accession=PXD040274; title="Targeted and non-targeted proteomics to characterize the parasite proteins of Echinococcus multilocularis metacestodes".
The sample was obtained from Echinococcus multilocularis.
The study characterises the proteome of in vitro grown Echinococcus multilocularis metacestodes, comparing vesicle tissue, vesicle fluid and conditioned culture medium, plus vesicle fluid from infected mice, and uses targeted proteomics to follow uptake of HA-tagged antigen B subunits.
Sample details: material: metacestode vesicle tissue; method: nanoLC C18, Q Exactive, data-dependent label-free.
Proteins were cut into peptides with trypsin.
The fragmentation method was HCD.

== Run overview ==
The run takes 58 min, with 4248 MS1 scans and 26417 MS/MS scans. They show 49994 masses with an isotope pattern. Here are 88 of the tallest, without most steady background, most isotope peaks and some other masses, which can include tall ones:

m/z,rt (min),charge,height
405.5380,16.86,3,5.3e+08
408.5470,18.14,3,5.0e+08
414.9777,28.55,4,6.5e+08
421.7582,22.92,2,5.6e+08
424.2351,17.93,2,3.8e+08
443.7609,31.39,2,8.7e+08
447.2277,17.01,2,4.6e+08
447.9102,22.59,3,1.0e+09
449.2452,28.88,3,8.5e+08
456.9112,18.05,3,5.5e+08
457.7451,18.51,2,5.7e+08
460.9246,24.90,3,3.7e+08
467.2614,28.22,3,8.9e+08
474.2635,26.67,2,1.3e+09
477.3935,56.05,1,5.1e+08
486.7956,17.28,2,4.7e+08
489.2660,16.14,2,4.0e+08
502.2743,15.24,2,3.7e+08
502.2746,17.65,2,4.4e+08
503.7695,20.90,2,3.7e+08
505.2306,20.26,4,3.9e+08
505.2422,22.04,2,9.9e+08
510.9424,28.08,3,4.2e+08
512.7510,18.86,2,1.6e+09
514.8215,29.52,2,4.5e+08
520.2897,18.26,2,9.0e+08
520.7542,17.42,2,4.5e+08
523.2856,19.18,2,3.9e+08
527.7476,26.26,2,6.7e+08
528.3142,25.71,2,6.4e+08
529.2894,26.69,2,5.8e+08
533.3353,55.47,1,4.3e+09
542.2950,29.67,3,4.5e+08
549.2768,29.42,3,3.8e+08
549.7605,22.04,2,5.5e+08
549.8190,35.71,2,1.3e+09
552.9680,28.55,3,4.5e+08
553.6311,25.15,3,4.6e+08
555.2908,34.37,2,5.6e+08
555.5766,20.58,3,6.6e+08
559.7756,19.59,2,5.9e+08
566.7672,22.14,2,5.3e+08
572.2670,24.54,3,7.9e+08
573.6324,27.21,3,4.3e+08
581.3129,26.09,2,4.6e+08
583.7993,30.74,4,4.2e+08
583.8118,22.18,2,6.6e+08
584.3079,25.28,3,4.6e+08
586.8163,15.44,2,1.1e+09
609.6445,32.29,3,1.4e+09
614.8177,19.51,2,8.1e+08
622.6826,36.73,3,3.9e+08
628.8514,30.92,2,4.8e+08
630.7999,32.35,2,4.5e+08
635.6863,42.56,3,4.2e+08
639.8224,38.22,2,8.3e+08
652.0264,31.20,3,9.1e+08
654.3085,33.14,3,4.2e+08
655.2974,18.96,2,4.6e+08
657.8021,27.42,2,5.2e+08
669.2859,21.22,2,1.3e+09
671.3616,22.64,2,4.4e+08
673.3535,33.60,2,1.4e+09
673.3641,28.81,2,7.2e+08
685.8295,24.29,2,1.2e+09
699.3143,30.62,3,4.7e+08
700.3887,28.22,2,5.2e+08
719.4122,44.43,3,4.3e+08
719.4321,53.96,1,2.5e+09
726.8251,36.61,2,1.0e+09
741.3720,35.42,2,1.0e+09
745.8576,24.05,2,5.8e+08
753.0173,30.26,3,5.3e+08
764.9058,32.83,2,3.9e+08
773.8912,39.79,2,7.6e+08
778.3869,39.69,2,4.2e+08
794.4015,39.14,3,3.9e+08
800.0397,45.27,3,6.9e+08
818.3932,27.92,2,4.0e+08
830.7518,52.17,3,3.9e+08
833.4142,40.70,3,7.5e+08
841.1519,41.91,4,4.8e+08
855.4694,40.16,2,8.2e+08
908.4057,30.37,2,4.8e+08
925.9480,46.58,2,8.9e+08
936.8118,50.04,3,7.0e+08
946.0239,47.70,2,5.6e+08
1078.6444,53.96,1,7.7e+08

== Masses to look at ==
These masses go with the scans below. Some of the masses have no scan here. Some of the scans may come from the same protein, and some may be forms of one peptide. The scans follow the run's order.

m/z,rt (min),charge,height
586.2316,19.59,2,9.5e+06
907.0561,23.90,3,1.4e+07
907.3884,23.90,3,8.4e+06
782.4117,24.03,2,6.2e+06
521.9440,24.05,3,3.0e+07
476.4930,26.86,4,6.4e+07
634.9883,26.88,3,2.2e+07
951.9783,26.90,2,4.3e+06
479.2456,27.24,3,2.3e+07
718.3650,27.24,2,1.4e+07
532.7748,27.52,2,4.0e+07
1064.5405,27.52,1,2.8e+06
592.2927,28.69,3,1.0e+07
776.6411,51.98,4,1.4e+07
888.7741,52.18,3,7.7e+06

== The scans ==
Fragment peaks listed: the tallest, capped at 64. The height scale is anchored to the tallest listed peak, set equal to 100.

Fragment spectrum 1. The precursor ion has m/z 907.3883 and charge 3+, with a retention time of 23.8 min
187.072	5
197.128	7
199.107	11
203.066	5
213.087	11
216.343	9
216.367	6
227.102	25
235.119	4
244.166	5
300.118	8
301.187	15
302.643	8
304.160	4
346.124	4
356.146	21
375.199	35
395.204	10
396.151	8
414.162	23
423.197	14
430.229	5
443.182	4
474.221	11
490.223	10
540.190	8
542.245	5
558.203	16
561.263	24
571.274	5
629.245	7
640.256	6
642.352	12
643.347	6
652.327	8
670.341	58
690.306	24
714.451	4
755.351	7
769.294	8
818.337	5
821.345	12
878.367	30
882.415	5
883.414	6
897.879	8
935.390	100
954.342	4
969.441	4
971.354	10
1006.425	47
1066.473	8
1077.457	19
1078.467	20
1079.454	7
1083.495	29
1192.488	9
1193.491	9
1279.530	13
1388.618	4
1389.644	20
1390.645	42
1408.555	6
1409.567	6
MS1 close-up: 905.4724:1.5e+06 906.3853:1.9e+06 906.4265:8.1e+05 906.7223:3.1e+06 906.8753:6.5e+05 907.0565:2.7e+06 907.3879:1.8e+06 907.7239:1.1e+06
Marked peaks: y2+ +ER (304.160) | y3+ +A (375.199) | y4+ +D (490.223) | y5+ +A (561.263) | y6+ +E (690.306) | y7+ +M (821.345) | y8+ +G (878.367) | y9+ +G (935.390) | y10+ +A (1006.425) | y11+ +A (1077.457) | y12+ +D (1192.488) | y13+ +S (1279.530) | y13++ (640.256) | y14+ +E (1408.555) | y15++ +E (769.294) | b4+ (474.221) | b5+ +P (571.274) | b6+ +V (670.341) | b8+ +PD (882.415) | b9+ +S (969.441) | b10+ +N (1083.495) | b10++ (542.245) | b6-H2O+ (652.327) | b10-NH3+ (1066.473) | internal DA (187.072) | internal PV (197.128) | internal EP-CO (199.107) | internal DS (203.066) | internal PD (213.087) | internal EP (227.102) | internal PDS (300.118) | internal TDE (346.124) | internal PEE (356.146) | internal PDSN (414.162) | internal PEESD (558.203) | internal PEESDA (629.245) | b8+ 13C (883.414) | y11+ 13C (1078.467) | y12+ 13C (1193.491) | y14+ 13C (1409.567)
First choice: KTDEPVPDSNPEESDAAGGMEADAER with an M+3 precursor - secure

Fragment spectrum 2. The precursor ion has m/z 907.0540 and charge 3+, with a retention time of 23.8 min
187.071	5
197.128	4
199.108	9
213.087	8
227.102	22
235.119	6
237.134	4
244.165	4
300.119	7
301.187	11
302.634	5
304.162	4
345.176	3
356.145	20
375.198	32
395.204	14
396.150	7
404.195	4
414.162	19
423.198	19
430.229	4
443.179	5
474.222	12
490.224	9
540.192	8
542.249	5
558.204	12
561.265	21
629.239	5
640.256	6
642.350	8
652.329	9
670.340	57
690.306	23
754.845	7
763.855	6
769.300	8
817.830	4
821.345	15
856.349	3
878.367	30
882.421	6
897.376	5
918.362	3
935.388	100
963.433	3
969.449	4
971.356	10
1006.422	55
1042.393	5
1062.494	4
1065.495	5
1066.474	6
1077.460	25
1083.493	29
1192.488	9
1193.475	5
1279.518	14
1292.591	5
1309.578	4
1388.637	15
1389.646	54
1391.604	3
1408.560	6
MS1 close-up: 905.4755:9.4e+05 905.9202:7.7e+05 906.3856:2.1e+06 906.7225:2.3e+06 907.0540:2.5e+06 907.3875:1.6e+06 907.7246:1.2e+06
Marked peaks: y2+ +ER (304.162) | y3+ +A (375.198) | y4+ +D (490.224) | y5+ +A (561.265) | y6+ +E (690.306) | y7+ +M (821.345) | y8+ +G (878.367) | y9+ +G (935.388) | y10+ +A (1006.422) | y11+ +A (1077.460) | y12+ +D (1192.488) | y13+ +S (1279.518) | y13++ (640.256) | y14+ +E (1408.560) | y15++ +E (769.300) | y16++ +P (817.830) | y18++ +SN (918.362) | b3+ +KTD (345.176) | b4+ +E (474.222) | b6+ +PV (670.340) | b8+ +PD (882.421) | b9+ +S (969.449) | b10+ +N (1083.493) | b10++ (542.249) | b12+ +PE (1309.578) | b6-H2O+ (652.329) | b10-NH3+ (1066.474) | internal DA (187.071) | internal PV (197.128) | internal EP-CO (199.108) | internal PD (213.087) | internal EP (227.102) | internal PDS (300.119) | internal PEE (356.145) | internal PDSN (414.162) | internal TDEP (443.179) | internal PEESD (558.204) | internal PEESDA (629.239)
First choice: KTDEPVPDSNPEESDAAGGMEADAER with an M+2 precursor - secure

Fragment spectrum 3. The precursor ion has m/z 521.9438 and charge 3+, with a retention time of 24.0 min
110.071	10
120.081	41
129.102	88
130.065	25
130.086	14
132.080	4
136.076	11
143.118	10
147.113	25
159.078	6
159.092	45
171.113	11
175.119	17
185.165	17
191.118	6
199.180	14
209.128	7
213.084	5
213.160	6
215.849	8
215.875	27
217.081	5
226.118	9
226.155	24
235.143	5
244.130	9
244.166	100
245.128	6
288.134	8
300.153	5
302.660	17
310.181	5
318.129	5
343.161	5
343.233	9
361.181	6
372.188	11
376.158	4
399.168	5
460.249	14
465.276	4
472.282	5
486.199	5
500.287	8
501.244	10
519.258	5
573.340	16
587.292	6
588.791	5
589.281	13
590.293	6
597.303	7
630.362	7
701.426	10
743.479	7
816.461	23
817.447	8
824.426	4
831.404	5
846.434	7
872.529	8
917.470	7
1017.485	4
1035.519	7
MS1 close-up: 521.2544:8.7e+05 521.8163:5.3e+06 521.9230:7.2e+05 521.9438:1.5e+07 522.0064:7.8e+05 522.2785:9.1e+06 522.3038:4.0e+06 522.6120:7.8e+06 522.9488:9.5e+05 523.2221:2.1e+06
Marked peaks: y1+ +K (147.113) | y2+ +P (244.166) | y3+ +V (343.233) | y5+ +TW (630.362) | y7+ +SE (846.434) | y8+ +A (917.470) | b4+ (372.188) | b5+ +K (500.287) | b10+ (1035.519) | y1-H2O+ (129.102) | y1-NH3+ (130.086) | y2-H2O+ (226.155) | b3-H2O++ (120.081) | b10-H2O+ (1017.485) | internal SET (318.129) | Imm-W (159.092)
First choice: KGADKFASETWVPK - secure

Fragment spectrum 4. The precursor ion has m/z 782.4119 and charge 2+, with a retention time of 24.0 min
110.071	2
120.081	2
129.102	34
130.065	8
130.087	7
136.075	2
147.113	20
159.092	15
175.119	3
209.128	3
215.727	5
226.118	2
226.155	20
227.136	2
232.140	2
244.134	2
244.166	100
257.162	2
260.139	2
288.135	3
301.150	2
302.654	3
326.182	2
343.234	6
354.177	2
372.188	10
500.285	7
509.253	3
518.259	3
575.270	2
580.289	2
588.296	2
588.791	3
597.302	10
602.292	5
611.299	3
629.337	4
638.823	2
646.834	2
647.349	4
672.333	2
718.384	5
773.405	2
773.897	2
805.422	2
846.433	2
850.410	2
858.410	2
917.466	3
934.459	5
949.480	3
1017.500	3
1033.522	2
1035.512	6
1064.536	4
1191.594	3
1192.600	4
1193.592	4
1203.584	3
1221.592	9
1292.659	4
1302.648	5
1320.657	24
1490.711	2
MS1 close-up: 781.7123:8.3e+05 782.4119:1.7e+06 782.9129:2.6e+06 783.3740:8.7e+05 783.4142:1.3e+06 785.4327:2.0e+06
The same neutral mass as scan 3, at another charge and at about the same time. Recurring here: that scan's b4+, b5+, b10+, y1+, y2+, y3+, y7+ and y8+.
Marked peaks: y1+ +K (147.113) | y2+ +P (244.166) | y3+ +V (343.234) | y7+ (846.433) | y8+ +A (917.466) | y9+ +F (1064.536) | b3+ +KGA (257.162) | b4+ +D (372.188) | b5+ +K (500.285) | b6+ +F (647.349) | b7+ +A (718.384) | b8+ +S (805.422) | b9+ +E (934.459) | b10+ +T (1035.512) | b10++ (518.259) | b11+ +W (1221.592) | b11++ (611.299) | b12+ +V (1320.657) | y1-H2O+ (129.102) | y1-NH3+ (130.087) | y2-H2O+ (226.155) | y2-NH3+ (227.136) | b4-H2O+ (354.177) | b6-H2O+ (629.337) | b10-H2O+ (1017.500) | b10-H2O++ (509.253) | b11-H2O+ (1203.584) | b11-H2O++ (602.292) | b12-H2O+ (1302.648) | a11+ (1193.592) | a12+ (1292.659) | prec-H2O++ (773.405) | prec-NH3++ (773.897) | internal TW-CO (260.139) | internal TW (288.135) | Imm-F (120.081) | Imm-W (159.092)
First choice: KGADKFASETWVPK - secure

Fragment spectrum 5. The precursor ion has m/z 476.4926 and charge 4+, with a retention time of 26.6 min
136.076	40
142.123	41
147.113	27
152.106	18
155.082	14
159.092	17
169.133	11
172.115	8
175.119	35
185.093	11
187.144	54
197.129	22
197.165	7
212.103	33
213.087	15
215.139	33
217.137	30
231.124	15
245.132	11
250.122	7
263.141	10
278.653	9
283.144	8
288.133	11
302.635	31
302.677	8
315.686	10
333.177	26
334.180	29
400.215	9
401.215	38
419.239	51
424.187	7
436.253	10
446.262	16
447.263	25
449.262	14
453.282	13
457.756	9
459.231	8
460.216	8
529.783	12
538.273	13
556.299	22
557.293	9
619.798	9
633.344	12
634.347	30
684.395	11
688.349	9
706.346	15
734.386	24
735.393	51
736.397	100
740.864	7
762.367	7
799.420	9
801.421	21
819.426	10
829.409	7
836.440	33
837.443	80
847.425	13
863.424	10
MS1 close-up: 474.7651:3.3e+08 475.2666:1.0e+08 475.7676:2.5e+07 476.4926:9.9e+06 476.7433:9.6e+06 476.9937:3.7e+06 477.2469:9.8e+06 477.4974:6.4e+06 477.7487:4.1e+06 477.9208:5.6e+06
Marked peaks: y1+ +R (175.119) | y3+ +PF (419.239) | y4+ +H (556.299) | y4++ (278.653) | y5+ +K (684.395) | y6+ +D (799.420) | y6++ (400.215) | y8++ +FE (538.273) | y9++ +Y (619.798) | b4+ (453.282) | b4-NH3+ (436.253) | Imm-Y (136.076)
First choice: KIPNPDYFEDKHPFR - secure

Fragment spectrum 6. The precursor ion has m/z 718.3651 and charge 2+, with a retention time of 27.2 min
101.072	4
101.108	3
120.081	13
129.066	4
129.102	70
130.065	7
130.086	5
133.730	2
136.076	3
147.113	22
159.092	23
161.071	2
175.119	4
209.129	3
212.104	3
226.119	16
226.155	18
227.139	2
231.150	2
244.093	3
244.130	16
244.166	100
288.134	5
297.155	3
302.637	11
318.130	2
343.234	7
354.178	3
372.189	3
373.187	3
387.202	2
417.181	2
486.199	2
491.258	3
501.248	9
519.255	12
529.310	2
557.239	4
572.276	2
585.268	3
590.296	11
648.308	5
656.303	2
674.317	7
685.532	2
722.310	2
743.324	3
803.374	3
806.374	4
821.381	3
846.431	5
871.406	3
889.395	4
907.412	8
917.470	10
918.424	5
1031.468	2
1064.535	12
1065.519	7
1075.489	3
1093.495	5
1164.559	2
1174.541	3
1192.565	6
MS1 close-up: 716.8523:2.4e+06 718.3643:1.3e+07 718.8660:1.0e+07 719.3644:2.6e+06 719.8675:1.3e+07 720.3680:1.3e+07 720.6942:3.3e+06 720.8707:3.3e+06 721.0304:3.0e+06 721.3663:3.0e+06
Compared with scan 4, this peptide measures about 128.09 Da lighter. The peaks in common include that scan's y1+, y2+, y3+, y7+, y8+ and y9+. Shifted by that mass: scan 4's b3+ to 129.066 (b2+ here), b4+ to 244.093 (b3+ here), b5+ to 372.189 (b4+ here), b6+ to 519.255 (b5+ here), b7+ to 590.296 (b6+ here).
Marked peaks: y1+ +K (147.113) | y2+ +P (244.166) | y3+ +V (343.234) | y4+ +W (529.310) | y7+ +SET (846.431) | y8+ +A (917.470) | y9+ +F (1064.535) | b2+ +GA (129.066) | b3+ +D (244.093) | b4+ +K (372.189) | b5+ +F (519.255) | b6+ +A (590.296) | b8+ +SE (806.374) | b9+ +T (907.412) | b10+ +W (1093.495) | b11+ +V (1192.565) | y1-H2O+ (129.102) | y1-NH3+ (130.086) | y2-H2O+ (226.155) | y2-NH3+ (227.139) | b4-H2O+ (354.178) | b5-H2O+ (501.248) | b6-H2O+ (572.276) | b9-H2O+ (889.395) | b10-H2O+ (1075.489) | b11-H2O+ (1174.541) | a2+ (101.072) | a5+ (491.258) | internal DK (244.130) | internal TW (288.134) | internal SET (318.130) | internal TWV (387.202) | Imm-K (101.108) | Imm-F (120.081) | Imm-W (159.092)
First choice: GADKFASETWVPK - secure

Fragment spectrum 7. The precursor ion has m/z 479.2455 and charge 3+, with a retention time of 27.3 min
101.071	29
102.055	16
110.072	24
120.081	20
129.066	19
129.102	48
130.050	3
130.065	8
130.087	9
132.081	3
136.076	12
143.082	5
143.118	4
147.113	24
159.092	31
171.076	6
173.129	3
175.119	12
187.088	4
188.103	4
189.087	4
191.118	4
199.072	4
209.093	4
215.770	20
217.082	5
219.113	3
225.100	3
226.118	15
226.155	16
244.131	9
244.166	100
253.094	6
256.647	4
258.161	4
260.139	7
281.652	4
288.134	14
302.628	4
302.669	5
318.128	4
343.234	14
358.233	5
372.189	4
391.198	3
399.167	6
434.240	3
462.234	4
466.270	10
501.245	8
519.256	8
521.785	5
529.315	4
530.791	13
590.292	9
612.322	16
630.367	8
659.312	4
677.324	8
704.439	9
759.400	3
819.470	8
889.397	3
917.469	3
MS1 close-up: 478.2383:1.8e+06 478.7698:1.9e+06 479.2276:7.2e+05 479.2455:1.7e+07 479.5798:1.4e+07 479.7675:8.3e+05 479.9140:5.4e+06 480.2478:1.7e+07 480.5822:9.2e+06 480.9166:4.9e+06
The same neutral mass as scan 6, at another charge and at about the same time. The peaks in common include that scan's b4+, b5+, b6+, y1+, y2+, y3+, y4+ and y8+.
Marked peaks: y1+ +K (147.113) | y2+ +P (244.166) | y3+ +V (343.234) | y4+ +W (529.315) | y5+ +T (630.367) | y6+ +E (759.400) | y8+ +AS (917.469) | b2+ +GA (129.066) | b4+ +DK (372.189) | b5+ +F (519.256) | b6+ +A (590.292) | b7+ +S (677.324) | y1-H2O+ (129.102) | y1-NH3+ (130.087) | y2-H2O+ (226.155) | y4-NH3++ (256.647) | b5-H2O+ (501.245) | b7-H2O+ (659.312) | b9-H2O+ (889.397) | a2+ (101.071) | internal SE-CO (189.087) | internal FA-CO (191.118) | internal SE-H2O (199.072) | internal SE (217.082) | internal FA (219.113) | internal DK (244.131) | internal TW-CO (260.139) | internal TW (288.134) | internal SET (318.128) | internal DKF (391.198) | internal KFAS (434.240) | internal ADKF (462.234) | Imm-E (102.055) | Imm-F (120.081) | Imm-W (159.092)
First choice: GADKFASETWVPK - secure

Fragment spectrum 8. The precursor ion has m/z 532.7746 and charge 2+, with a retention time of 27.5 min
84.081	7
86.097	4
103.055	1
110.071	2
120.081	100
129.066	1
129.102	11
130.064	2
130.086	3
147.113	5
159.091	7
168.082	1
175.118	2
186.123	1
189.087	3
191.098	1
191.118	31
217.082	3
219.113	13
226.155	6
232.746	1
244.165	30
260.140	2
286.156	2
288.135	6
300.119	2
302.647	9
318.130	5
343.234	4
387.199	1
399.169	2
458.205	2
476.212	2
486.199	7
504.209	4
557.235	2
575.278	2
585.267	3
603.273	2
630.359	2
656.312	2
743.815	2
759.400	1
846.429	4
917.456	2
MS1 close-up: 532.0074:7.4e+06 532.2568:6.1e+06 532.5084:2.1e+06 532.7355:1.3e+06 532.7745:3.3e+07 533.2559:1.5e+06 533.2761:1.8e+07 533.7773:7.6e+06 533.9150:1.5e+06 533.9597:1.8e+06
Compared with scan 7, this peptide measures about 371.18 Da lighter. The peaks in common include scan 7's y1+, y2+, y3+, y5+ and y6+. Moved by the same mass: scan 7's b6+ to 219.113 (b2+ here).
Marked peaks: y1+ +K (147.113) | y2+ +P (244.165) | y3+ +V (343.234) | y5+ +TW (630.359) | y6+ +E (759.400) | y7+ +S (846.429) | b2+ +FA (219.113) | y1-H2O+ (129.102) | y1-NH3+ (130.086) | y2-H2O+ (226.155) | b3-H2O+ (288.135) | a2+ (191.118) | internal SE-CO (189.087) | internal SE (217.082) | internal WV (286.156) | internal SET-H2O (300.119) | internal SET (318.130) | internal TWV (387.199) | internal SETW (504.209) | Imm-K-NH3 (84.081) | Imm-F (120.081) | Imm-W (159.091)
First choice: FASETWVPK - secure

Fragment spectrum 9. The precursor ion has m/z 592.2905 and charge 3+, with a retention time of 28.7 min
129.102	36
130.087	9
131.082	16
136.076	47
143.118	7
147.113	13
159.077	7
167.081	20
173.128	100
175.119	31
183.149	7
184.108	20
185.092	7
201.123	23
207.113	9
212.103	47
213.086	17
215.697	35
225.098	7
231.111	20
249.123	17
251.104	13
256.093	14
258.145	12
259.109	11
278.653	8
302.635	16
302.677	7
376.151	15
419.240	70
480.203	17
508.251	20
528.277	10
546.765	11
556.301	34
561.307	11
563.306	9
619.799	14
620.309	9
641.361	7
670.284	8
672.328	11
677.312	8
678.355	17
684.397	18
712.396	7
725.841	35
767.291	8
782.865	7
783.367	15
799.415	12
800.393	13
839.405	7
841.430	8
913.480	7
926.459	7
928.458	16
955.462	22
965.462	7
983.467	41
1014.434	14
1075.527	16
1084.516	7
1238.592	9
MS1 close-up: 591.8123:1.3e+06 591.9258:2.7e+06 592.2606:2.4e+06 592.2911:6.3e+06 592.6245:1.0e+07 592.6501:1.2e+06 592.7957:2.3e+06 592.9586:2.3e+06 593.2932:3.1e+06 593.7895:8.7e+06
Against scan 5, this peptide measures about 128.09 Da lighter. Shared peaks include that scan's y1+, y3+, y4+, y4++, y5+, y6+ and y9++.
Marked peaks: y1+ +R (175.119) | y3+ +PF (419.240) | y4+ +H (556.301) | y4++ (278.653) | y5+ +K (684.397) | y6+ +D (799.415) | y7+ +E (928.458) | y8+ +F (1075.527) | y9+ +Y (1238.592) | y9++ (619.799) | y10++ +D (677.312) | y11++ +P (725.841) | y12++ +N (782.865) | a2+ (183.149) | internal PDY (376.151) | internal PDYFED (767.291) | Imm-Y (136.076)
First choice: IPNPDYFEDKHPFR - secure

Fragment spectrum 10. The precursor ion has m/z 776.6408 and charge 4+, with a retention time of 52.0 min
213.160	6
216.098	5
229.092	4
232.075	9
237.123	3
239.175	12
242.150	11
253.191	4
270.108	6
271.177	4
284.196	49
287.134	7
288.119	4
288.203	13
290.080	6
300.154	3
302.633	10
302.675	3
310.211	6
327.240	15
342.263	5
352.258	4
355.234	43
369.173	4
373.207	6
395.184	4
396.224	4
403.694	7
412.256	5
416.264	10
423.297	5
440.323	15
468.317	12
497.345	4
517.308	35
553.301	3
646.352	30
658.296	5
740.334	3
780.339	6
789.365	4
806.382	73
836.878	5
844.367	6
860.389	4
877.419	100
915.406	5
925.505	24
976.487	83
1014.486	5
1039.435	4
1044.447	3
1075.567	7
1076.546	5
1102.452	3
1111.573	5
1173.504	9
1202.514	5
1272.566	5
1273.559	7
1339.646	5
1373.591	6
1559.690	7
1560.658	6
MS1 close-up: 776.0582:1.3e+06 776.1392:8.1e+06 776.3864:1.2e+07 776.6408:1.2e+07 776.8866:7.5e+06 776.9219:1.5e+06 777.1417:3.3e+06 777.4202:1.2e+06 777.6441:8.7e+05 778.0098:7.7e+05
Marked peaks: none
First choice: no peptide assigned

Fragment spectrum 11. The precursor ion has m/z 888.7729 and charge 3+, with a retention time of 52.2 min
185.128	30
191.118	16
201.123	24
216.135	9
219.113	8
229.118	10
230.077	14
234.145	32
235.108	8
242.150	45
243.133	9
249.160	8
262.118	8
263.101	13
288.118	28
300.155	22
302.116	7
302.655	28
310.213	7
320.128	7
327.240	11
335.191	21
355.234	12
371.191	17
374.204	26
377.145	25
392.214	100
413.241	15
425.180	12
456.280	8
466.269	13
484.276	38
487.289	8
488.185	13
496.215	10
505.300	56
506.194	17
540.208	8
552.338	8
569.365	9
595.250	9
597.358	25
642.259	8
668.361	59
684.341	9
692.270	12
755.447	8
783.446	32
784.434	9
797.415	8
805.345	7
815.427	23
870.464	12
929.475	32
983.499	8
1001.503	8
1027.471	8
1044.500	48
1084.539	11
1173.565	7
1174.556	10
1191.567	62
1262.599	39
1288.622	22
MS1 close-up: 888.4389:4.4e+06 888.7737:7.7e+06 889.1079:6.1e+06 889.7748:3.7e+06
Marked peaks: y2+ +SK (234.145) | y3+ +T (335.191) | y4+ +G (392.214) | y5+ +I (505.300) | y6+ +Y (668.361) | y7+ +F (815.427) | y8+ +N (929.475) | y9+ +D (1044.500) | y10+ +F (1191.567) | y11+ +A (1262.599) | b2+ +AL (185.128) | b3+ +G (242.150) | b4+ +L (355.234) | b5+ +E (484.276) | b6+ +L (597.358) | b7+ +W (783.446) | b8+ +S (870.464) | b9+ +M (1001.503) | b12+ +TAD (1288.622) | y2-H2O+ (216.135) | y4-H2O+ (374.204) | y5-H2O+ (487.289) | y7-H2O+ (797.415) | y9-NH3+ (1027.471) | y10-H2O+ (1173.565) | y10-NH3+ (1174.556) | b5-H2O+ (466.269) | b9-H2O+ (983.499) | b10-H2O+ (1084.539) | a4+ (327.240) | a5+ (456.280) | a6+ (569.365) | a7+ (755.447) | internal AF-CO (191.118) | internal DI-CO (201.123) | internal AF (219.113) | internal DI (229.118) | internal DN (230.077) | internal FD-CO (235.108) | internal LE (243.133) | internal NF (262.118) | internal FD (263.101) | internal TAD (288.118) | internal GLE (300.155) | internal SMT-H2O (302.116) | internal SMT (320.128) | internal ADIA (371.191) | internal FDN (377.145) | internal LGLE (413.241) | internal NFY (425.180) | internal DNFY (540.208)
First choice: ALGLELWSMTADIAFDNFYIGTSK with an M+1 precursor - secure

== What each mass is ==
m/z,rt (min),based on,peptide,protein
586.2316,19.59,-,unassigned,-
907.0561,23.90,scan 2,KTDEPVPDSNPEESDAAGGMEADAER with an M+2 precursor,Calnexin (A0A068YFY2)
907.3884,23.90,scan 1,KTDEPVPDSNPEESDAAGGMEADAER with an M+3 precursor,Calnexin (A0A068YFY2)
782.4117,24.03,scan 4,KGADKFASETWVPK,Calnexin (A0A068YFY2)
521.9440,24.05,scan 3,KGADKFASETWVPK,Calnexin (A0A068YFY2)
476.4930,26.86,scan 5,KIPNPDYFEDKHPFR,Calnexin (A0A068YFY2)
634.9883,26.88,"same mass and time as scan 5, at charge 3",KIPNPDYFEDKHPFR,Calnexin (A0A068YFY2)
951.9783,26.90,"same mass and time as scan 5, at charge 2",KIPNPDYFEDKHPFR,Calnexin (A0A068YFY2)
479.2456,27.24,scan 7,GADKFASETWVPK,Calnexin (A0A068YFY2)
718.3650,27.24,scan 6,GADKFASETWVPK,Calnexin (A0A068YFY2)
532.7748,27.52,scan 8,FASETWVPK,Calnexin (A0A068YFY2)
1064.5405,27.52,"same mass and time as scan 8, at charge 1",FASETWVPK,Calnexin (A0A068YFY2)
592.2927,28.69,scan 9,IPNPDYFEDKHPFR,Calnexin (A0A068YFY2)
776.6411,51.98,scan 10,unassigned,-
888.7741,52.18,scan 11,ALGLELWSMTADIAFDNFYIGTSK with an M+1 precursor,Calnexin (A0A068YFY2)

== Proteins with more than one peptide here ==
- Scans 1, 2, 3, 4, 5, 6, 7, 8, 9 and 11: 7 peptides of Calnexin (EmuJ_000875100, A0A068YFY2). These scans cover residues 391-405, 411-448 and 509-534 of its 571 residues.